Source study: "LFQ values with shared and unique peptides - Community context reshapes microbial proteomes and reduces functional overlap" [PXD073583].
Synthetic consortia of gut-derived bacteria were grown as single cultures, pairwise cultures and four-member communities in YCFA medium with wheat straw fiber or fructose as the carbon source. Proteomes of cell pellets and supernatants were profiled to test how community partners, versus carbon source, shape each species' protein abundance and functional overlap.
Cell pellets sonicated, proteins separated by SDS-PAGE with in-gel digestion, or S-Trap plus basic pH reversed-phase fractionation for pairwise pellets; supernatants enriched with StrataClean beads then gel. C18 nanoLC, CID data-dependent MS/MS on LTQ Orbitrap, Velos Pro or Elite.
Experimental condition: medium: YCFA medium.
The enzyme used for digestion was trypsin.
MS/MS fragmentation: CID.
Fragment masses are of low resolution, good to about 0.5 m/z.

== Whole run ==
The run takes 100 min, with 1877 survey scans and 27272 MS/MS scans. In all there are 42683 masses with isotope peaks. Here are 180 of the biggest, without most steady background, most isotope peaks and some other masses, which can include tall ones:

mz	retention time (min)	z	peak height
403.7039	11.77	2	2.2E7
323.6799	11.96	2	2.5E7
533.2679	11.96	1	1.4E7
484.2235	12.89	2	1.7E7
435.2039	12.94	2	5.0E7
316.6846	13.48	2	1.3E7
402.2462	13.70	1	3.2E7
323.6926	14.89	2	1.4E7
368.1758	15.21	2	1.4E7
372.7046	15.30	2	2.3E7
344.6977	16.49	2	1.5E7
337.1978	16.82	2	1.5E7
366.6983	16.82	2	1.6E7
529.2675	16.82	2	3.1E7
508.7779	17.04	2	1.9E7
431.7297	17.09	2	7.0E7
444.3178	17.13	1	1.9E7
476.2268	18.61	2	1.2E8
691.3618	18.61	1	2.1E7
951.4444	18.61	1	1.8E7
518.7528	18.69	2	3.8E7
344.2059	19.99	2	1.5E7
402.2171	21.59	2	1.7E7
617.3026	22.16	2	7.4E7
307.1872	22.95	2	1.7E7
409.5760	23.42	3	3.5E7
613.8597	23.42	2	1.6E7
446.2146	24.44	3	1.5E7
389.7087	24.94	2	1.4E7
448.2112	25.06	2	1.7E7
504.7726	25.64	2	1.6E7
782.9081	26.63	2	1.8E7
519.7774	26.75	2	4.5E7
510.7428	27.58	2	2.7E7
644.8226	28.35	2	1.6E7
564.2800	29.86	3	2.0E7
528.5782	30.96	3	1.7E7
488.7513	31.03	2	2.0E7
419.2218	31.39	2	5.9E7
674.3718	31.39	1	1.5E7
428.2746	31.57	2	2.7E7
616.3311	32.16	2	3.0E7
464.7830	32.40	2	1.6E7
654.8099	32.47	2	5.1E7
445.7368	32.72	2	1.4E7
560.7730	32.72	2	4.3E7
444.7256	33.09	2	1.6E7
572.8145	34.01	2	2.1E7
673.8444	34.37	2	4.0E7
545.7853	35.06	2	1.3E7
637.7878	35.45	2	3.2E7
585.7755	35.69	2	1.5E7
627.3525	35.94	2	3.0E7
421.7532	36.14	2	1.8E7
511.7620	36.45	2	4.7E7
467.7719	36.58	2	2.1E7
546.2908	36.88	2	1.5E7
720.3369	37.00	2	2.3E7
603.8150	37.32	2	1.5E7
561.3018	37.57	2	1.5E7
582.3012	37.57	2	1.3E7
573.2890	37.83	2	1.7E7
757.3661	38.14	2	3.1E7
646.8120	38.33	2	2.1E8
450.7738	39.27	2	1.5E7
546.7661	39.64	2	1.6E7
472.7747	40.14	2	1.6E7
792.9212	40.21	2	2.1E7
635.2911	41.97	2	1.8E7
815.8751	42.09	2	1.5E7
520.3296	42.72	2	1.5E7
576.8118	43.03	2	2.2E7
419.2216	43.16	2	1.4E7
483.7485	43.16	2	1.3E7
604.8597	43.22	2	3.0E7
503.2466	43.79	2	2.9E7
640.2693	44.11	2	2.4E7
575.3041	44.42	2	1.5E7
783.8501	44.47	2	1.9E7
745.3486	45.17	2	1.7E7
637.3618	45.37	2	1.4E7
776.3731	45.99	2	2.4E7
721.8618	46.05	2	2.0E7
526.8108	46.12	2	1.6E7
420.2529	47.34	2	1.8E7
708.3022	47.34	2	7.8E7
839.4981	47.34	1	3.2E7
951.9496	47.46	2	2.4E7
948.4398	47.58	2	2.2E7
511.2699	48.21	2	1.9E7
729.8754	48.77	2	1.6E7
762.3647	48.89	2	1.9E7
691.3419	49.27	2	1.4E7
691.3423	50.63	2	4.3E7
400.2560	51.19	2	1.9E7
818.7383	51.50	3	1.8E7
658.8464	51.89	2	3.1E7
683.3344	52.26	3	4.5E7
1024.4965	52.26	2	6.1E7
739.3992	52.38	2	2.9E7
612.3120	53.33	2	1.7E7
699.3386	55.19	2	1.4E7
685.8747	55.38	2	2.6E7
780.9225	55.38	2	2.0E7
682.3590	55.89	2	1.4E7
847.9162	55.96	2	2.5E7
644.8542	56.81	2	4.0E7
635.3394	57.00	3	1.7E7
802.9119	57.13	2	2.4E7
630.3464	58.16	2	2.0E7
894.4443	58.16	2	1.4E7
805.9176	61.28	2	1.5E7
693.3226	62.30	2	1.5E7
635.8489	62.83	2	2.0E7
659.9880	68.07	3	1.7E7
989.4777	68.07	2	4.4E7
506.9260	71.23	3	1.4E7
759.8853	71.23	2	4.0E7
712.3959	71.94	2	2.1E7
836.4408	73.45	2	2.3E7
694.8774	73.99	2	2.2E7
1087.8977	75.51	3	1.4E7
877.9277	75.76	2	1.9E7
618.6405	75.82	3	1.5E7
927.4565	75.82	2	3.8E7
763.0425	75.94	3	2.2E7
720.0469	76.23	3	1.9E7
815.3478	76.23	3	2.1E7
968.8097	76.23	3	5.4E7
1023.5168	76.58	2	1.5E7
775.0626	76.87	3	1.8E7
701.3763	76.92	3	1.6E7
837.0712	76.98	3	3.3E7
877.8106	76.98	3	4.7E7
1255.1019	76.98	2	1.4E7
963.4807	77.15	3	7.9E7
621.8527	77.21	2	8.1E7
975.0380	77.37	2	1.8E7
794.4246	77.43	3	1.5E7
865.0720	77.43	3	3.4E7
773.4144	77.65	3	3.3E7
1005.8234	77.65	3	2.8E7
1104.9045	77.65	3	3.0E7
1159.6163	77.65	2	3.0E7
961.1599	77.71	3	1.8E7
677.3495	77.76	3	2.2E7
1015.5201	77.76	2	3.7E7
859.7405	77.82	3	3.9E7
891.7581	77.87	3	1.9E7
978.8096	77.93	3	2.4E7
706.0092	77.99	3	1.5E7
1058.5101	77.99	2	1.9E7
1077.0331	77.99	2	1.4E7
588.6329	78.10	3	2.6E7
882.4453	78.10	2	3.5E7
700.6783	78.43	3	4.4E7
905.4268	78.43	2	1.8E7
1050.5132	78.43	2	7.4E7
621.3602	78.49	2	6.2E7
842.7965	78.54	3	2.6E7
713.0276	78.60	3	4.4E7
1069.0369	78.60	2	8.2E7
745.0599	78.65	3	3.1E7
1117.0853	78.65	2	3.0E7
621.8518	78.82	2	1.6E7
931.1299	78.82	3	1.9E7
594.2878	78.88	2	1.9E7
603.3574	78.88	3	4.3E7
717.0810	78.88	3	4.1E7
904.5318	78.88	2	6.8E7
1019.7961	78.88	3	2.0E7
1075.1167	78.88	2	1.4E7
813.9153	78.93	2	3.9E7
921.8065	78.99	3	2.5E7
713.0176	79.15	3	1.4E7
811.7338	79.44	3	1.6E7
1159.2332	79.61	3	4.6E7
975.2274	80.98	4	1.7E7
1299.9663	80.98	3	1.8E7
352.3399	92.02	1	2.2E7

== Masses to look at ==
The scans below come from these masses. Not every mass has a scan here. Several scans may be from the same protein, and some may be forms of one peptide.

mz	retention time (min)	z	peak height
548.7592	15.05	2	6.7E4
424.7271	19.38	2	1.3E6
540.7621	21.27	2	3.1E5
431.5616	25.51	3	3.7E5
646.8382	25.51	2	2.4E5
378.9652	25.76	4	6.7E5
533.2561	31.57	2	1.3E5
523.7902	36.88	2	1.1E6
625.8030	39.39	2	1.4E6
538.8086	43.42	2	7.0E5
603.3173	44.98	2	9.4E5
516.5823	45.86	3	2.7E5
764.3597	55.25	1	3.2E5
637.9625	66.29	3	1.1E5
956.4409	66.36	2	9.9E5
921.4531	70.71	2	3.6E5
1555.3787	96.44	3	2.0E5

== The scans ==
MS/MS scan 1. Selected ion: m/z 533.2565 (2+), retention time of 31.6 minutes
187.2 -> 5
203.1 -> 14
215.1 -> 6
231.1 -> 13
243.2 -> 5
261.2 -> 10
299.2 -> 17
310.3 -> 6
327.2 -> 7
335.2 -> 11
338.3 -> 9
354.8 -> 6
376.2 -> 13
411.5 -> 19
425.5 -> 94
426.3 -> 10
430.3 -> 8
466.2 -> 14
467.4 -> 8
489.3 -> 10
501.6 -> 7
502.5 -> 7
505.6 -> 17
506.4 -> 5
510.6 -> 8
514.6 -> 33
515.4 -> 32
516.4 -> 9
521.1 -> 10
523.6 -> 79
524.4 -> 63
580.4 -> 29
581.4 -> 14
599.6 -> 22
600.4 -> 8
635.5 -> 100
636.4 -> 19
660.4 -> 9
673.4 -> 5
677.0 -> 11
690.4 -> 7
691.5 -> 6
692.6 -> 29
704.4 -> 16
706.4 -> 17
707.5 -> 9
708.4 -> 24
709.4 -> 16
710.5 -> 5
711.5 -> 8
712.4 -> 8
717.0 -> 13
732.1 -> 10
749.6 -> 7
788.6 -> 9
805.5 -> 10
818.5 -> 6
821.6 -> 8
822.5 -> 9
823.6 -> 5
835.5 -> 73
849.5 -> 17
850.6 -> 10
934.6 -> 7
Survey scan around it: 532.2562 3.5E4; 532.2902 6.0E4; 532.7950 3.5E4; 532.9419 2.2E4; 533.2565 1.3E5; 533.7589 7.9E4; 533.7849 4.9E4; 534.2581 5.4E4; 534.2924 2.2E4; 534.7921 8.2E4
Peptide call: MVMNTLN[Deamidated]NK
Certainty: probable
From: Formate--tetrahydrofolate ligase (fhs, A0A1M5PPP1, Butyrivibrio fibrisolvens)
Peak labels:
* 835.5 = y7
* 704.4 = y6
* 203.1 = a2
* 376.2 = y3
* 231.1 = b2
* 805.5 = b7
* 261.2 = y2
* 489.3 = y4
* 690.4 = b6
* 934.6 = y8
* 818.5 = y7-NH3
* 243.2 = y2-H2O
* 673.4 = b6-NH3

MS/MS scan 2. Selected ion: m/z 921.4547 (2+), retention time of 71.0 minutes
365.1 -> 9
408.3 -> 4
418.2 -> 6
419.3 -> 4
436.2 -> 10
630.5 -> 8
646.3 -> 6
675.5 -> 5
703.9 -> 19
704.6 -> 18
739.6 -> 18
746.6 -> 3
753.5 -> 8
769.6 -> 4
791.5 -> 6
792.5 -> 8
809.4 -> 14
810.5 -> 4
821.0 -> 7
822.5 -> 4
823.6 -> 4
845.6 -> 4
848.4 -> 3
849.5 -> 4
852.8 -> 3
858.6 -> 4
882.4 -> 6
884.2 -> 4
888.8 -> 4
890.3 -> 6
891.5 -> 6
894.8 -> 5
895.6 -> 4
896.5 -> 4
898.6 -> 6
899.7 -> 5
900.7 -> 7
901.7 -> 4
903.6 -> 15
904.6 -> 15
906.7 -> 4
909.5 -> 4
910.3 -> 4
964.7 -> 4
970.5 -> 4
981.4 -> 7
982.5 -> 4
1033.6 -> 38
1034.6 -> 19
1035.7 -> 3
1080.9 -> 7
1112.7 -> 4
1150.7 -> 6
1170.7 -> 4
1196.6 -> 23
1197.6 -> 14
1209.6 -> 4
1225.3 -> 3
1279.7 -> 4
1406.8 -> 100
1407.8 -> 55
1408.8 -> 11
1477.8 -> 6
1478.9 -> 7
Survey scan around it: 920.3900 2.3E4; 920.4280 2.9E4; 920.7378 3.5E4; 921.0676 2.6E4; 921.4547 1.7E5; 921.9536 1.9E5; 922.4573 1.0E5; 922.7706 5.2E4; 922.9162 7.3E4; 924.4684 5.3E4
Peptide call: SNYAPIYPLEMSLTDK
Certainty: secure
From: Formate--tetrahydrofolate ligase (fhs, A0A1M5PPP1, Butyrivibrio fibrisolvens)
Peak labels:
* 1406.8 = y12
* 1407.8 = y12 M+1
* 1033.6 = y9
* 1196.6 = y10
* 703.9 = y12(2+)
* 1034.6 = y9 M+1
* 739.6 = y13(2+)
* 809.4 = b7
* 1197.6 = y10 M+1
* 436.2 = b4
* 365.1 = b3
* 792.5 = b7-NH3
* 821.0 = y14(2+)
* 418.2 = b4-H2O
* 791.5 = b7-H2O
* 1477.8 = y13
* 646.3 = b6
* 408.3 = a4
* 810.5 = b7 M+1
* 1279.7 = b11

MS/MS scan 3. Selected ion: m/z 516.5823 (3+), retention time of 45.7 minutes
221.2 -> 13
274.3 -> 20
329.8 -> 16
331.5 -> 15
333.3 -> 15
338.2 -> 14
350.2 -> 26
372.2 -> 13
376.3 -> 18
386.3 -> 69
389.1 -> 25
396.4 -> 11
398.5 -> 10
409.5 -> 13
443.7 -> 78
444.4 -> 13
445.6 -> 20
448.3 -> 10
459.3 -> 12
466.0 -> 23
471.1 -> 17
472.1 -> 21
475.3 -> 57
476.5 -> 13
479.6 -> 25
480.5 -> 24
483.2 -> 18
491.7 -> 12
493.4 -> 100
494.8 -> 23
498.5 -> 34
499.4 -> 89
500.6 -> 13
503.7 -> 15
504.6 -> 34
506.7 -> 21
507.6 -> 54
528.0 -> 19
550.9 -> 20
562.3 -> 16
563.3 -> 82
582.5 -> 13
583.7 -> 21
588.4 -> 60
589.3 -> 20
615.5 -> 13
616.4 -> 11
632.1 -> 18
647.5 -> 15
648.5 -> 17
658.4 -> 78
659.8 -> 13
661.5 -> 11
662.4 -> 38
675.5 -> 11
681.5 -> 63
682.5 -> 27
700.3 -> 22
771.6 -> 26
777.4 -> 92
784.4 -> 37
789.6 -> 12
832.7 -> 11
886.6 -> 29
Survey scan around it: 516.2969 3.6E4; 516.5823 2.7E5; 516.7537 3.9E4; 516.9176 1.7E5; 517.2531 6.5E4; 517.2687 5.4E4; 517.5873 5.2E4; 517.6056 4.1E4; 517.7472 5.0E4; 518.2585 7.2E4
Peptide call: RPAAFDIDVDEN[Deamidated]GK
Certainty: probable
From: Formate--tetrahydrofolate ligase (fhs, A0A1M5PPP1, Butyrivibrio fibrisolvens)
Peak labels:
* 493.4 = b9(2+)
* 777.4 = y7
* 563.3 = y5
* 443.7 = b8(2+)
* 658.4 = b6
* 386.3 = b7(2+)
* 662.4 = y6
* 886.6 = b8
* 771.6 = b7
* 550.9 = b10(2+)
* 329.8 = b6(2+)
* 615.5 = b11(2+)
* 396.4 = b4
* 448.3 = y4

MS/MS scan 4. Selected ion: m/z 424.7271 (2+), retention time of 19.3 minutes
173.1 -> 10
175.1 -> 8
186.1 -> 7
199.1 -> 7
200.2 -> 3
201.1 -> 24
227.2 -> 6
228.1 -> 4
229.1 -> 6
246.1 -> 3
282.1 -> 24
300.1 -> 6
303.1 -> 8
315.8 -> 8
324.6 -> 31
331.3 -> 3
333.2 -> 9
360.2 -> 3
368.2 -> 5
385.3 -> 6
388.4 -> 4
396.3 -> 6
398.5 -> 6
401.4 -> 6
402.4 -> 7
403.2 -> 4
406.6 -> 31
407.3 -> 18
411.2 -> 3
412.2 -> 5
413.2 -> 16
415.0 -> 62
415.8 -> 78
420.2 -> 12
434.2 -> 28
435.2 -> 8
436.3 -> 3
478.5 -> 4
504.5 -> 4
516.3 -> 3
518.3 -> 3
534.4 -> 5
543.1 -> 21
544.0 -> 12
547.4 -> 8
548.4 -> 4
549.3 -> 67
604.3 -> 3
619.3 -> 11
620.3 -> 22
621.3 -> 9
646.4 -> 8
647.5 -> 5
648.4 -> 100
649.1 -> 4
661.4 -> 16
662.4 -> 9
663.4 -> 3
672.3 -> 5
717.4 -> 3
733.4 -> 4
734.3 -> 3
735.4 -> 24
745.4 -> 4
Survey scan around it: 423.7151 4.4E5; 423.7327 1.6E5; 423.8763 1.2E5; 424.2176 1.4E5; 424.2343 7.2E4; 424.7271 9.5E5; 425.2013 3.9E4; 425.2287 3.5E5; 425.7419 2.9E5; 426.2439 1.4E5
Peptide call: LSVESSAR
Certainty: secure
From: Cytosol non-specific dipeptidase (SAMN02745229_01501, A0A1M5YJ88, Butyrivibrio fibrisolvens)
Peak labels:
* 648.4 = y6
* 415.8 = p-H2O(2+)
* 549.3 = y5
* 324.6 = y6(2+)
* 201.1 = b2
* 735.4 = y7
* 282.1 = b3-H2O
* 420.2 = y4
* 173.1 = a2
* 333.2 = y3
* 175.1 = y1
* 646.4 = a7
* 300.1 = b3
* 717.4 = y7-H2O
* 411.2 = b4-H2O
* 246.1 = y2
* 516.3 = b5

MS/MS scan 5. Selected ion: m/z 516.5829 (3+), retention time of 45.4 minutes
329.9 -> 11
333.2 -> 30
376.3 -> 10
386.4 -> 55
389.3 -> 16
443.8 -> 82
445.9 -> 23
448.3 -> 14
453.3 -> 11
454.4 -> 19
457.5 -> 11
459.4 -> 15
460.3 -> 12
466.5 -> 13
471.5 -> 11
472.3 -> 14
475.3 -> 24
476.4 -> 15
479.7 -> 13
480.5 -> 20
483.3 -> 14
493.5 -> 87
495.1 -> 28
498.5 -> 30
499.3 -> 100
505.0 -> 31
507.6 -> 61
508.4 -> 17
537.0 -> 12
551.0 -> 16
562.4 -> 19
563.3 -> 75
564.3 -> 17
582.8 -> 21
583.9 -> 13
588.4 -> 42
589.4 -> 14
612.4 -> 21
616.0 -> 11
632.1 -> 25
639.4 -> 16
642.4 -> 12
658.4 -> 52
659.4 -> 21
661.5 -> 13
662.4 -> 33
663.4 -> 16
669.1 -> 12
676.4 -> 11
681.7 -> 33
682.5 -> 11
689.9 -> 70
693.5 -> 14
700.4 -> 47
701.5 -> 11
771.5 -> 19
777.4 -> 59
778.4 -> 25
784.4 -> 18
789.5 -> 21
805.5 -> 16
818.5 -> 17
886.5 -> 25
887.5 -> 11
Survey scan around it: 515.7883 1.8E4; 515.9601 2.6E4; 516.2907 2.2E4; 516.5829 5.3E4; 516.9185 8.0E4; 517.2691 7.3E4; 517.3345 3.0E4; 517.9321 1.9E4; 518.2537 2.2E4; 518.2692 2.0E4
Same precursor as scan 3 and at about the same time. Recurring here: that scan's b8, b8(2+), b9(2+), b10(2+), y4, y5, y6 and y7.
Peptide call: RPAAFDIDVDEN[Deamidated]GK
Certainty: probable
From: Formate--tetrahydrofolate ligase (fhs, A0A1M5PPP1, Butyrivibrio fibrisolvens)
Peak labels:
* 493.5 = b9(2+)
* 443.8 = b8(2+)
* 563.3 = y5
* 777.4 = y7
* 386.4 = b7(2+)
* 658.4 = b6
* 662.4 = y6
* 886.5 = b8
* 778.4 = y7 M+1
* 445.9 = y8(2+)
* 612.4 = y11(2+)
* 659.4 = b6 M+1
* 771.5 = b7
* 564.3 = y5 M+1
* 389.3 = y7(2+)
* 663.4 = y6 M+1
* 551.0 = b10(2+)
* 448.3 = y4
* 329.9 = b6(2+)
* 887.5 = b8 M+1

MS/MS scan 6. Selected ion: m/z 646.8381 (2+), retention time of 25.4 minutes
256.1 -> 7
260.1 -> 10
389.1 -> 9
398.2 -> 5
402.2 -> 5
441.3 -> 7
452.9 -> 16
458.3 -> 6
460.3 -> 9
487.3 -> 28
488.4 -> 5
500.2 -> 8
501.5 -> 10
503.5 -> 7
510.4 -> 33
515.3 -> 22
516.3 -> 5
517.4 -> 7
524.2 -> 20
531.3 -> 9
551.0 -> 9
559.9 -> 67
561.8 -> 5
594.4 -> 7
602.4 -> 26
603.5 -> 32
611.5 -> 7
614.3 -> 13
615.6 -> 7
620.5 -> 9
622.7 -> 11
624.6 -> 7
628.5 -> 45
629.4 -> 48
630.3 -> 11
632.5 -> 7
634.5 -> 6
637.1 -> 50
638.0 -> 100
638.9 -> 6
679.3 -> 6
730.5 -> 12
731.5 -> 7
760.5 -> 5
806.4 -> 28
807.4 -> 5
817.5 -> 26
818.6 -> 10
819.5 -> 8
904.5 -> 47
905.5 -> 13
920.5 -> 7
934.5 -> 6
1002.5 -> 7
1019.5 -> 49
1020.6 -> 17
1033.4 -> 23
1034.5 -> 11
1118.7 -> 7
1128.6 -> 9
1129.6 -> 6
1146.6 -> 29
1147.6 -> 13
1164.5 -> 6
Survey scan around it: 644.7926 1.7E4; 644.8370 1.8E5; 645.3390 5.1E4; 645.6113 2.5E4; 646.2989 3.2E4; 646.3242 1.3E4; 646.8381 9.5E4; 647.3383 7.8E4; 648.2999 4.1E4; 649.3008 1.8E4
Peptide call: SSVDSSKDNLLK
Certainty: secure
From: Cytosol non-specific dipeptidase (SAMN02745229_01501, A0A1M5YJ88, Butyrivibrio fibrisolvens)
Peak labels:
* 638.0 = p-H2O(2+)
* 559.9 = y10(2+)
* 1019.5 = y9
* 904.5 = y8
* 510.4 = y9(2+)
* 603.5 = y11(2+)
* 1146.6 = b11
* 487.3 = y4
* 806.4 = b8
* 602.4 = y5
* 817.5 = y7
* 1033.4 = b10
* 1020.6 = y9 M+1
* 452.9 = y8(2+)
* 1147.6 = b11 M+1
* 905.5 = y8 M+1
* 730.5 = y6
* 1034.5 = b10 M+1
* 818.6 = y7 M+1
* 501.5 = y9-H2O(2+)
* 389.1 = b4
* 551.0 = y10-H2O(2+)
* 1128.6 = b11-H2O
* 731.5 = y6 M+1
* 1002.5 = y9-NH3
* 920.5 = b9
* 256.1 = b3-H2O
* 458.3 = b5-H2O
* 488.4 = y4 M+1
* 807.4 = b8 M+1

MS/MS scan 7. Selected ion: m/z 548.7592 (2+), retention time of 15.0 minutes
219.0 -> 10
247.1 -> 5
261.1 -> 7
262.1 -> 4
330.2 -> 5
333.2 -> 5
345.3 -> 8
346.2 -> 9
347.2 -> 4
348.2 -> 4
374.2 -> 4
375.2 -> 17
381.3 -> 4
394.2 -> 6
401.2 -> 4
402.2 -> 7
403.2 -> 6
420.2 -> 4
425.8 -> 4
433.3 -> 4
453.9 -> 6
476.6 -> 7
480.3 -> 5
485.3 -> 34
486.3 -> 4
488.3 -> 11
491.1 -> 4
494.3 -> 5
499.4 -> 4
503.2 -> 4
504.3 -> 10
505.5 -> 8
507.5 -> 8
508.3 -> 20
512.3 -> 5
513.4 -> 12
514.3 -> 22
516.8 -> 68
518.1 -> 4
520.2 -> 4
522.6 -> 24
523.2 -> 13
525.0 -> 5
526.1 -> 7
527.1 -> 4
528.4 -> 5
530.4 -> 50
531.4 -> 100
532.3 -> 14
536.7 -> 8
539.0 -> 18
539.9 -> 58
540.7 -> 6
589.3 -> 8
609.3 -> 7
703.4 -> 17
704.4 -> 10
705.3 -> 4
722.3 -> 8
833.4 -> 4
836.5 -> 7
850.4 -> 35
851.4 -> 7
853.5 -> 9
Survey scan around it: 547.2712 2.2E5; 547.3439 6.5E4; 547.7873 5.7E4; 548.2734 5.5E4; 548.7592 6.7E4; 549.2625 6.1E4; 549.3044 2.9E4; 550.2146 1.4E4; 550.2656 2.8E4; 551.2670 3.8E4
Peptide call: M[Oxidation]VM[Oxidation]NTLNNK
Certainty: secure
From: Formate--tetrahydrofolate ligase (fhs, A0A1M5PPP1, Butyrivibrio fibrisolvens)
Peak labels:
* 539.9 = p-H2O(2+)
* 850.4 = y7
* 508.3 = b4
* 703.4 = y6
* 375.2 = y3
* 488.3 = y4
* 219.0 = a2
* 704.4 = y6 M+1
* 589.3 = y5
* 722.3 = b6
* 609.3 = b5
* 836.5 = b7
* 851.4 = y7 M+1
* 261.1 = y2
* 394.2 = b3
* 247.1 = b2
* 833.4 = y7-NH3
* 491.1 = b4-NH3

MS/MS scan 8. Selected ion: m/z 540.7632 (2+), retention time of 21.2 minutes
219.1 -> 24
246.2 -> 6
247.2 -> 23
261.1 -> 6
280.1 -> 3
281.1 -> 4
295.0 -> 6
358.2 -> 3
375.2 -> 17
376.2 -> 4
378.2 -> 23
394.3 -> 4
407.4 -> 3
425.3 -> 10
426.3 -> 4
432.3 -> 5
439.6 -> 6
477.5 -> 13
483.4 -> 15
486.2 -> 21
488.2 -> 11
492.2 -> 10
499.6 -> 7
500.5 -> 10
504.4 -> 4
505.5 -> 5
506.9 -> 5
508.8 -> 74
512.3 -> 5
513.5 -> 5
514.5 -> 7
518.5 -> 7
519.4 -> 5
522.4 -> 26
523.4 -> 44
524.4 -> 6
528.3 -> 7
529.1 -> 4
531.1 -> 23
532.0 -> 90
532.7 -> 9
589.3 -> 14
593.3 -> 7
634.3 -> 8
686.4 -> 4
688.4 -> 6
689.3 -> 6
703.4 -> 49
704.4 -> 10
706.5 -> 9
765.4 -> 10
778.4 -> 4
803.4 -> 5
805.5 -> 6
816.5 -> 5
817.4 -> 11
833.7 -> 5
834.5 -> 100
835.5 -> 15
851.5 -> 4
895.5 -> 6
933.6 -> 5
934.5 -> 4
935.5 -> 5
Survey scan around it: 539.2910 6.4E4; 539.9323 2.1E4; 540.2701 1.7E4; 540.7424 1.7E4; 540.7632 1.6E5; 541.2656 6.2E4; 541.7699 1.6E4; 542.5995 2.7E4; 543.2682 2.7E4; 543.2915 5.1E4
Against scan 7, this peptide measures about 15.99 Da lighter. Recurring here: that scan's b2, y2, y3, y4, y5 and y6. Shifted by that mass: scan 7's b3 to 378.2, b4 to 492.2, b5 to 593.3, b6 to 706.5, y7 to 834.5.
Peptide call: M[Oxidation]VMNTLNNK
Certainty: secure
From: Formate--tetrahydrofolate ligase (fhs, A0A1M5PPP1, Butyrivibrio fibrisolvens)
Peak labels:
* 834.5 = y7
* 532.0 = p-H2O(2+)
* 703.4 = y6
* 219.1 = a2
* 247.2 = b2
* 378.2 = b3
* 375.2 = y3
* 835.5 = y7 M+1
* 589.3 = y5
* 488.2 = y4
* 817.4 = y7-NH3
* 492.2 = b4
* 704.4 = y6 M+1
* 706.5 = b6
* 532.7 = p-NH3(2+)
* 593.3 = b5
* 689.3 = b6-NH3
* 261.1 = y2
* 688.4 = b6-H2O
* 933.6 = y8
* 803.4 = b7-NH3
* 816.5 = y7-H2O
* 934.5 = b8
* 686.4 = y6-NH3
* 376.2 = y3 M+1
* 358.2 = y3-NH3

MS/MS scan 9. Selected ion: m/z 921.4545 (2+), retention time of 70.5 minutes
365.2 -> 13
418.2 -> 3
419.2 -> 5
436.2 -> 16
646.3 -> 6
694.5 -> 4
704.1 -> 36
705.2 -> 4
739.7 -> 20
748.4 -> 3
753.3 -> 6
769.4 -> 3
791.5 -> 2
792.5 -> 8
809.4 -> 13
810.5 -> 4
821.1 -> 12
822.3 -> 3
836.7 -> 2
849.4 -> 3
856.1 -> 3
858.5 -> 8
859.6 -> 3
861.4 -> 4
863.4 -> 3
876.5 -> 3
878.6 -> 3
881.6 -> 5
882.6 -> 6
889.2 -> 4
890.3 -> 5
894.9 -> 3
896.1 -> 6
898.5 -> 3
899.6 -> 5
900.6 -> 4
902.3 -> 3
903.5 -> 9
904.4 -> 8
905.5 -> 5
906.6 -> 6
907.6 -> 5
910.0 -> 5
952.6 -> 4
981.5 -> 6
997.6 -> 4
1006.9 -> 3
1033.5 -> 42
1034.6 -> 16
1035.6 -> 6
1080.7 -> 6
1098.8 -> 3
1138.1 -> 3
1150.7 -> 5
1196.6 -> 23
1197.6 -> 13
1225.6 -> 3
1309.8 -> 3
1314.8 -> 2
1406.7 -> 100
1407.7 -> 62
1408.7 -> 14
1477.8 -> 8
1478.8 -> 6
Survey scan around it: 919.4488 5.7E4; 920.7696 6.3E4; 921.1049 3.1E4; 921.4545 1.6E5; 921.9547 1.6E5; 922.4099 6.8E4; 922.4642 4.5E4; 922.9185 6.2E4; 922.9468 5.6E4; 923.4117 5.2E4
The same precursor as scan 2 and at about the same time. Recurring here: that scan's b7, y9, y10, y12, y12(2+), y13, y13(2+) and y14(2+).
Peptide call: SNYAPIYPLEMSLTDK
Certainty: secure
From: Formate--tetrahydrofolate ligase (fhs, A0A1M5PPP1, Butyrivibrio fibrisolvens)
Peak labels:
* 1406.7 = y12
* 1407.7 = y12 M+1
* 1033.5 = y9
* 704.1 = y12(2+)
* 1196.6 = y10
* 739.7 = y13(2+)
* 1034.6 = y9 M+1
* 436.2 = b4
* 809.4 = b7
* 1197.6 = y10 M+1
* 365.2 = b3
* 821.1 = y14(2+)
* 1477.8 = y13
* 792.5 = b7-NH3
* 646.3 = b6
* 1478.8 = y13 M+1
* 419.2 = b4-NH3
* 810.5 = b7 M+1
* 694.5 = y6
* 418.2 = b4-H2O
* 1309.8 = y11
* 791.5 = b7-H2O

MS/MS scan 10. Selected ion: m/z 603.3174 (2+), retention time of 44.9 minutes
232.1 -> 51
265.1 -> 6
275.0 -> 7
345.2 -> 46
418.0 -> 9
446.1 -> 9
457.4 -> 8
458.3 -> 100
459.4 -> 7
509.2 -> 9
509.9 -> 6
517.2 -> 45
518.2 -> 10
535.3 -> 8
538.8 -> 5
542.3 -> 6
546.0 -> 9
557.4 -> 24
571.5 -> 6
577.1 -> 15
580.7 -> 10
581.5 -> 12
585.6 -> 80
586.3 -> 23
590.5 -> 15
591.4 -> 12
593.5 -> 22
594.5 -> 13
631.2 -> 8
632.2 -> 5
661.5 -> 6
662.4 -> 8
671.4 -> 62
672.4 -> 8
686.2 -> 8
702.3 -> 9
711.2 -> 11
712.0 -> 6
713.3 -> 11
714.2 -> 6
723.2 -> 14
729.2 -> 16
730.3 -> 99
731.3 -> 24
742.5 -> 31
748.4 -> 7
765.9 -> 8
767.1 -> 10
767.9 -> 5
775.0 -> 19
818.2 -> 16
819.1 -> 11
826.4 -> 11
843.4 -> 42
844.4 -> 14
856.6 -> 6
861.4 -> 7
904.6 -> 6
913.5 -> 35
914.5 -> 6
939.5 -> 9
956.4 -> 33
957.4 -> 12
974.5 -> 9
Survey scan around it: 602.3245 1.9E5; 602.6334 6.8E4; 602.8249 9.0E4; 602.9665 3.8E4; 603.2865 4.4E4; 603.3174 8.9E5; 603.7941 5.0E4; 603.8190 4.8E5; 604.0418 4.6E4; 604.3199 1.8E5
Peptide call: EYGNANVLLGR
Certainty: secure
From: Cytosol non-specific dipeptidase (SAMN02745229_01501, A0A1M5YJ88, Butyrivibrio fibrisolvens)
Peak labels:
* 458.3 = y4
* 730.3 = b7-H2O
* 671.4 = y6
* 232.1 = y2
* 345.2 = y3
* 517.2 = b5-H2O
* 843.4 = b8-H2O
* 913.5 = y9
* 956.4 = b9-H2O
* 742.5 = y7
* 557.4 = y5
* 974.5 = b9
* 446.1 = b4-H2O
* 457.4 = y9(2+)
* 672.4 = y6 M+1
* 631.2 = b6-H2O
* 535.3 = b5
* 459.4 = y4 M+1
* 748.4 = b7
* 861.4 = b8
* 275.0 = b2-H2O
* 265.1 = a2
* 914.5 = y9 M+1
* 856.6 = y8
* 538.8 = y10(2+)

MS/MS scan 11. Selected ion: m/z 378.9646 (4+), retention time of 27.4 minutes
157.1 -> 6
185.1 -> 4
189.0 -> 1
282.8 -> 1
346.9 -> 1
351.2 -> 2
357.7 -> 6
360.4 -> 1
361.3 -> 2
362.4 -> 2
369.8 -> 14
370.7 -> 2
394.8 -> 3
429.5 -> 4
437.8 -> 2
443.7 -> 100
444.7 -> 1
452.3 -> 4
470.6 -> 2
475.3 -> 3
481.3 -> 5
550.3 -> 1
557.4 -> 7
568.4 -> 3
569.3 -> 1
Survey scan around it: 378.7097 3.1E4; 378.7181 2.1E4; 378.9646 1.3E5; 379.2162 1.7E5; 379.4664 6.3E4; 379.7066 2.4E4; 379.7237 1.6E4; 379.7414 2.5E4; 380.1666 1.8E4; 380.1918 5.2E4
Peptide call: LAEDKALAENAVLR
Certainty: favoured
From: Cell division protein ZapA (C4N24_03505, A0A329UE94, Faecalibacterium prausnitzii), if the peptide is right
Peak labels:
* 443.7 = y8(2+) or y12(3+)
* 557.4 = b5
* 185.1 = b2

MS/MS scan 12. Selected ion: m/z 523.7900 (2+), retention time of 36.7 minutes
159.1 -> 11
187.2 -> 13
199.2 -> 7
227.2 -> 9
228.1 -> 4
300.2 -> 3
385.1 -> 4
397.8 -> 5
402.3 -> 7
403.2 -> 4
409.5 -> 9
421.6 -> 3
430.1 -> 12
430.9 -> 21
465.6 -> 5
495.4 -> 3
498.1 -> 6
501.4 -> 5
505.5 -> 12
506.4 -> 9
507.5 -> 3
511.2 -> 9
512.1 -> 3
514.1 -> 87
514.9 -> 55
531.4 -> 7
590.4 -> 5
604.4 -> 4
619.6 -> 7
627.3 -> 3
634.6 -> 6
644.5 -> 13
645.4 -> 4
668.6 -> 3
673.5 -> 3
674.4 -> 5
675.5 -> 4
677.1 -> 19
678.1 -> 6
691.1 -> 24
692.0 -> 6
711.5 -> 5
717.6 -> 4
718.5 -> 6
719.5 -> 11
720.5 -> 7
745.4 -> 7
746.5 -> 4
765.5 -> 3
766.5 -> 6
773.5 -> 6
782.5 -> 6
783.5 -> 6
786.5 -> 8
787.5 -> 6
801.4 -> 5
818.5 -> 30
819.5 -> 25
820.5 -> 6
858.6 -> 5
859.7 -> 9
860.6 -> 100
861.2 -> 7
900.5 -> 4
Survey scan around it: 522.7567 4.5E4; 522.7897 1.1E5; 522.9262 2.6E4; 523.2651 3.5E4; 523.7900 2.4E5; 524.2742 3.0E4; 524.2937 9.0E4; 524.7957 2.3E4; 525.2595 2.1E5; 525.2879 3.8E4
Peptide call: SVSEIEGVVK
Certainty: secure
From: Cytosol non-specific dipeptidase (SAMN02745229_01501, A0A1M5YJ88, Butyrivibrio fibrisolvens)
Peak labels:
* 860.6 = y8
* 430.9 = y8(2+)
* 187.2 = b2
* 644.5 = y6
* 159.1 = a2
* 531.4 = y5
* 402.3 = y4
* 773.5 = y7
* 783.5 = b8-H2O
* 674.4 = a7
* 801.4 = b8
* 900.5 = b9
* 645.4 = b6
* 627.3 = b6-H2O

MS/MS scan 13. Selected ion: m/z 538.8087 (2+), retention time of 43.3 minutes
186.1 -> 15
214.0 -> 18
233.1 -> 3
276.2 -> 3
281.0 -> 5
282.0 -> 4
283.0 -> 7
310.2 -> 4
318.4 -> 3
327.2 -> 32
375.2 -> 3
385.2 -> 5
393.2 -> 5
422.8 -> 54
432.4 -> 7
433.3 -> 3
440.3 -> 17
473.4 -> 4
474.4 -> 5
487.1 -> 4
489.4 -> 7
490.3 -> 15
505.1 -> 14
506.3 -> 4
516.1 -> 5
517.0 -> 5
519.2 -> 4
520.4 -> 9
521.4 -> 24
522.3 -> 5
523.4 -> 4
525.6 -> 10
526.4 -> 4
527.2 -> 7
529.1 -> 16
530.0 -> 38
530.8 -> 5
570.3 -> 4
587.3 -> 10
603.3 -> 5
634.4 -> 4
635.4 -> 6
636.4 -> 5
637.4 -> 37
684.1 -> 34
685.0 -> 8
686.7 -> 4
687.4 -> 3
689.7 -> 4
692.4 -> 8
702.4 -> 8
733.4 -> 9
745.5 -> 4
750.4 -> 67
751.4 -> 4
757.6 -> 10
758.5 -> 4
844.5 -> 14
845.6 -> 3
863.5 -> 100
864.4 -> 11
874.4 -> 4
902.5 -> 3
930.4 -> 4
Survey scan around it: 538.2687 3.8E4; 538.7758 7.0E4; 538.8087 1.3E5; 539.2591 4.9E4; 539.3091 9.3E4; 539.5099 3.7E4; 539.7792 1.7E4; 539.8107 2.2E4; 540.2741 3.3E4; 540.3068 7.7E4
Peptide call: NVIIFGNATK
Certainty: secure
From: Cytosol non-specific dipeptidase (SAMN02745229_01501, A0A1M5YJ88, Butyrivibrio fibrisolvens)
Peak labels:
* 863.5 = y8
* 750.4 = y7
* 530.0 = p-H2O(2+)
* 637.4 = y6
* 327.2 = b3
* 214.0 = b2
* 440.3 = b4
* 186.1 = a2
* 490.3 = y5
* 864.4 = y8 M+1
* 587.3 = b5
* 733.4 = y7-NH3
* 751.4 = y7 M+1
* 570.3 = b5-NH3
* 930.4 = b9
* 310.2 = b3-NH3
* 902.5 = a9

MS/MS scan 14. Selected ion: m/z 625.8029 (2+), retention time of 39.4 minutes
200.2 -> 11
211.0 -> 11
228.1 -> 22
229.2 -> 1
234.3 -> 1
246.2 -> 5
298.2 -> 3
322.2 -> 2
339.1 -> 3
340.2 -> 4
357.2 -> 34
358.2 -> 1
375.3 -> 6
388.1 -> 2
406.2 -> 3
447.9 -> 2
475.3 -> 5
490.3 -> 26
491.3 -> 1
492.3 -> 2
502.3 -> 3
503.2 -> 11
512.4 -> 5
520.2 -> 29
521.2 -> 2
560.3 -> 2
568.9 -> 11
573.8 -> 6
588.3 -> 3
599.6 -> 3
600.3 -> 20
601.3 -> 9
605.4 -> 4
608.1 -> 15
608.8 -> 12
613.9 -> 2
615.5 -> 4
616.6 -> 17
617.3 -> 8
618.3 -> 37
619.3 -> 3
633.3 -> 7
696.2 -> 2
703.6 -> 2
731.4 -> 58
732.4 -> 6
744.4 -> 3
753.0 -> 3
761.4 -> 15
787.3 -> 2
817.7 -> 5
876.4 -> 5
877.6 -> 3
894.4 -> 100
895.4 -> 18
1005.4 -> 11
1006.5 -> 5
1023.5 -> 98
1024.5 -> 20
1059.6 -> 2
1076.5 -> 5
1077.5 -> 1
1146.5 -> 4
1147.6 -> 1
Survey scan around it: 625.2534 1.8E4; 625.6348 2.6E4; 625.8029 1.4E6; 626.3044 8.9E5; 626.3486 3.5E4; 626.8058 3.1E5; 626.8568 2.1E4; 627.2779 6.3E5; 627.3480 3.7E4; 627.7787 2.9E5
Peptide call: NLEYIQDEAR
Certainty: secure
From: Cytosol non-specific dipeptidase (SAMN02745229_01501, A0A1M5YJ88, Butyrivibrio fibrisolvens)
Peak labels:
* 894.4 = y7
* 1023.5 = y8
* 731.4 = y6
* 618.3 = y5
* 357.2 = b3
* 520.2 = b4
* 490.3 = y4
* 228.1 = b2
* 1024.5 = y8 M+1
* 600.3 = y5-H2O
* 895.4 = y7 M+1
* 616.6 = p-H2O(2+)
* 761.4 = b6
* 200.2 = a2
* 568.9 = y9(2+)
* 1005.4 = b8
* 503.2 = b4-NH3
* 211.0 = b2-NH3
* 633.3 = b5
* 732.4 = y6 M+1
* 375.3 = y3
* 246.2 = y2
* 1076.5 = b9
* 512.4 = y8(2+)
* 340.2 = b3-NH3
* 605.4 = a5
* 339.1 = b3-H2O
* 744.4 = b6-NH3
* 619.3 = y5 M+1
* 502.3 = b4-H2O
* 521.2 = b4 M+1
* 447.9 = y7(2+)
* 1077.5 = b9 M+1
* 491.3 = y4 M+1

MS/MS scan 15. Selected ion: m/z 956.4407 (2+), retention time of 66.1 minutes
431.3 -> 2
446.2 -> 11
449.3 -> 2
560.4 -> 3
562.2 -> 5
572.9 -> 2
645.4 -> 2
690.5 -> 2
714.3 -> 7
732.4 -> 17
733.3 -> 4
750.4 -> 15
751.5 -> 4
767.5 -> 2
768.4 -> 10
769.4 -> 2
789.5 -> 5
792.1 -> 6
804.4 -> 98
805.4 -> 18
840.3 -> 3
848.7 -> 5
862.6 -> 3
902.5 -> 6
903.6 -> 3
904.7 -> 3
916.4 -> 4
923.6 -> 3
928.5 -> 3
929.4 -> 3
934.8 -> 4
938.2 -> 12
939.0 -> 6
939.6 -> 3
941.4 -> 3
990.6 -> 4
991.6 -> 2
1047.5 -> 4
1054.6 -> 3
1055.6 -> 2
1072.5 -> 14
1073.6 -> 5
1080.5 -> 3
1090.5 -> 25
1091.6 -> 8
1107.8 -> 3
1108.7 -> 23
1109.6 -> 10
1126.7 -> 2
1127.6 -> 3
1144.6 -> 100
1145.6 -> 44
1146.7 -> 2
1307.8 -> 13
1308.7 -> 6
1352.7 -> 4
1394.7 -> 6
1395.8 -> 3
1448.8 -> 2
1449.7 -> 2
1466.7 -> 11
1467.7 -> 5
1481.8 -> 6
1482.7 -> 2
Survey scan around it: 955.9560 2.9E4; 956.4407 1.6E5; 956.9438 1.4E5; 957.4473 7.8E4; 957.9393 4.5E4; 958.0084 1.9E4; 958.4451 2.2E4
Peptide call: SEITSSYPGWPFNPDSK
Certainty: secure
From: Cytosol non-specific dipeptidase (SAMN02745229_01501, A0A1M5YJ88, Butyrivibrio fibrisolvens)
Peak labels:
* 1144.6 = y10
* 804.4 = y7
* 1145.6 = y10 M+1
* 1090.5 = b10-H2O
* 1108.7 = b10
* 805.4 = y7 M+1
* 732.4 = y13-H2O(2+)
* 750.4 = b7-H2O
* 1307.8 = y11
* 1466.7 = b13
* 446.2 = y4
* 1109.6 = b10 M+1
* 768.4 = b7
* 1091.6 = b10-H2O M+1
* 1481.8 = y13
* 792.1 = y14(2+)
* 1308.7 = y11 M+1
* 1394.7 = y12
* 1467.7 = b13 M+1
* 1352.7 = b12
* 1047.5 = y9
* 751.5 = b7-H2O M+1
* 990.6 = y8
* 1395.8 = y12 M+1
* 560.4 = y5
* 1127.6 = y10-NH3
* 991.6 = y8 M+1
* 431.3 = b4
* 1449.7 = b13-NH3
* 690.5 = y6-NH3
* 1482.7 = y13 M+1
* 1126.7 = y10-H2O
* 769.4 = b7 M+1
* 572.9 = y10(2+)
* 1448.8 = b13-H2O

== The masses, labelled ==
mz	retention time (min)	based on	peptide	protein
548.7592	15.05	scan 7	M[Oxidation]VM[Oxidation]NTLNNK	fhs
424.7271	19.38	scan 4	LSVESSAR	Cytosol non-specific dipeptidase (A0A1M5YJ88)
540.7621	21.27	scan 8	M[Oxidation]VMNTLNNK	fhs
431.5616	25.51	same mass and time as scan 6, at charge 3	SSVDSSKDNLLK	Cytosol non-specific dipeptidase (A0A1M5YJ88)
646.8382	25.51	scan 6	SSVDSSKDNLLK	Cytosol non-specific dipeptidase (A0A1M5YJ88)
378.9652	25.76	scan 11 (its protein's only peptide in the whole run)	LAEDKALAENAVLR (uncertain)	Cell division protein ZapA (A0A329UE94), if the peptide is right (rests on one peptide)
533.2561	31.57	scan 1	MVMNTLN[Deamidated]NK	fhs
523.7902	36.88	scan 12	SVSEIEGVVK	Cytosol non-specific dipeptidase (A0A1M5YJ88)
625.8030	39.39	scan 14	NLEYIQDEAR	Cytosol non-specific dipeptidase (A0A1M5YJ88)
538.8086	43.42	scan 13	NVIIFGNATK	Cytosol non-specific dipeptidase (A0A1M5YJ88)
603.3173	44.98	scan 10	EYGNANVLLGR	Cytosol non-specific dipeptidase (A0A1M5YJ88)
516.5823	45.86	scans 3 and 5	RPAAFDIDVDEN[Deamidated]GK	fhs
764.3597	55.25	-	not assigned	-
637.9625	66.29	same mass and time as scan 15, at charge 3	SEITSSYPGWPFNPDSK	Cytosol non-specific dipeptidase (A0A1M5YJ88)
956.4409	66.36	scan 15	SEITSSYPGWPFNPDSK	Cytosol non-specific dipeptidase (A0A1M5YJ88)
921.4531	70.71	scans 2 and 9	SNYAPIYPLEMSLTDK	fhs
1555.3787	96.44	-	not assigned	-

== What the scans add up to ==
- Scans 1, 2, 3, 5, 7, 8 and 9: 3 peptides of Formate--tetrahydrofolate ligase (fhs, A0A1M5PPP1, Butyrivibrio fibrisolvens). These scans cover residues 422-430, 432-447 and 538-551 of its 556 residues.
- Scans 4, 6, 10, 12, 13, 14 and 15: 7 peptides of Cytosol non-specific dipeptidase (SAMN02745229_01501, A0A1M5YJ88, Butyrivibrio fibrisolvens). These scans cover residues 44-63, 221-231, 281-290, 369-380, 393-409 and 466-473 of its 483 residues.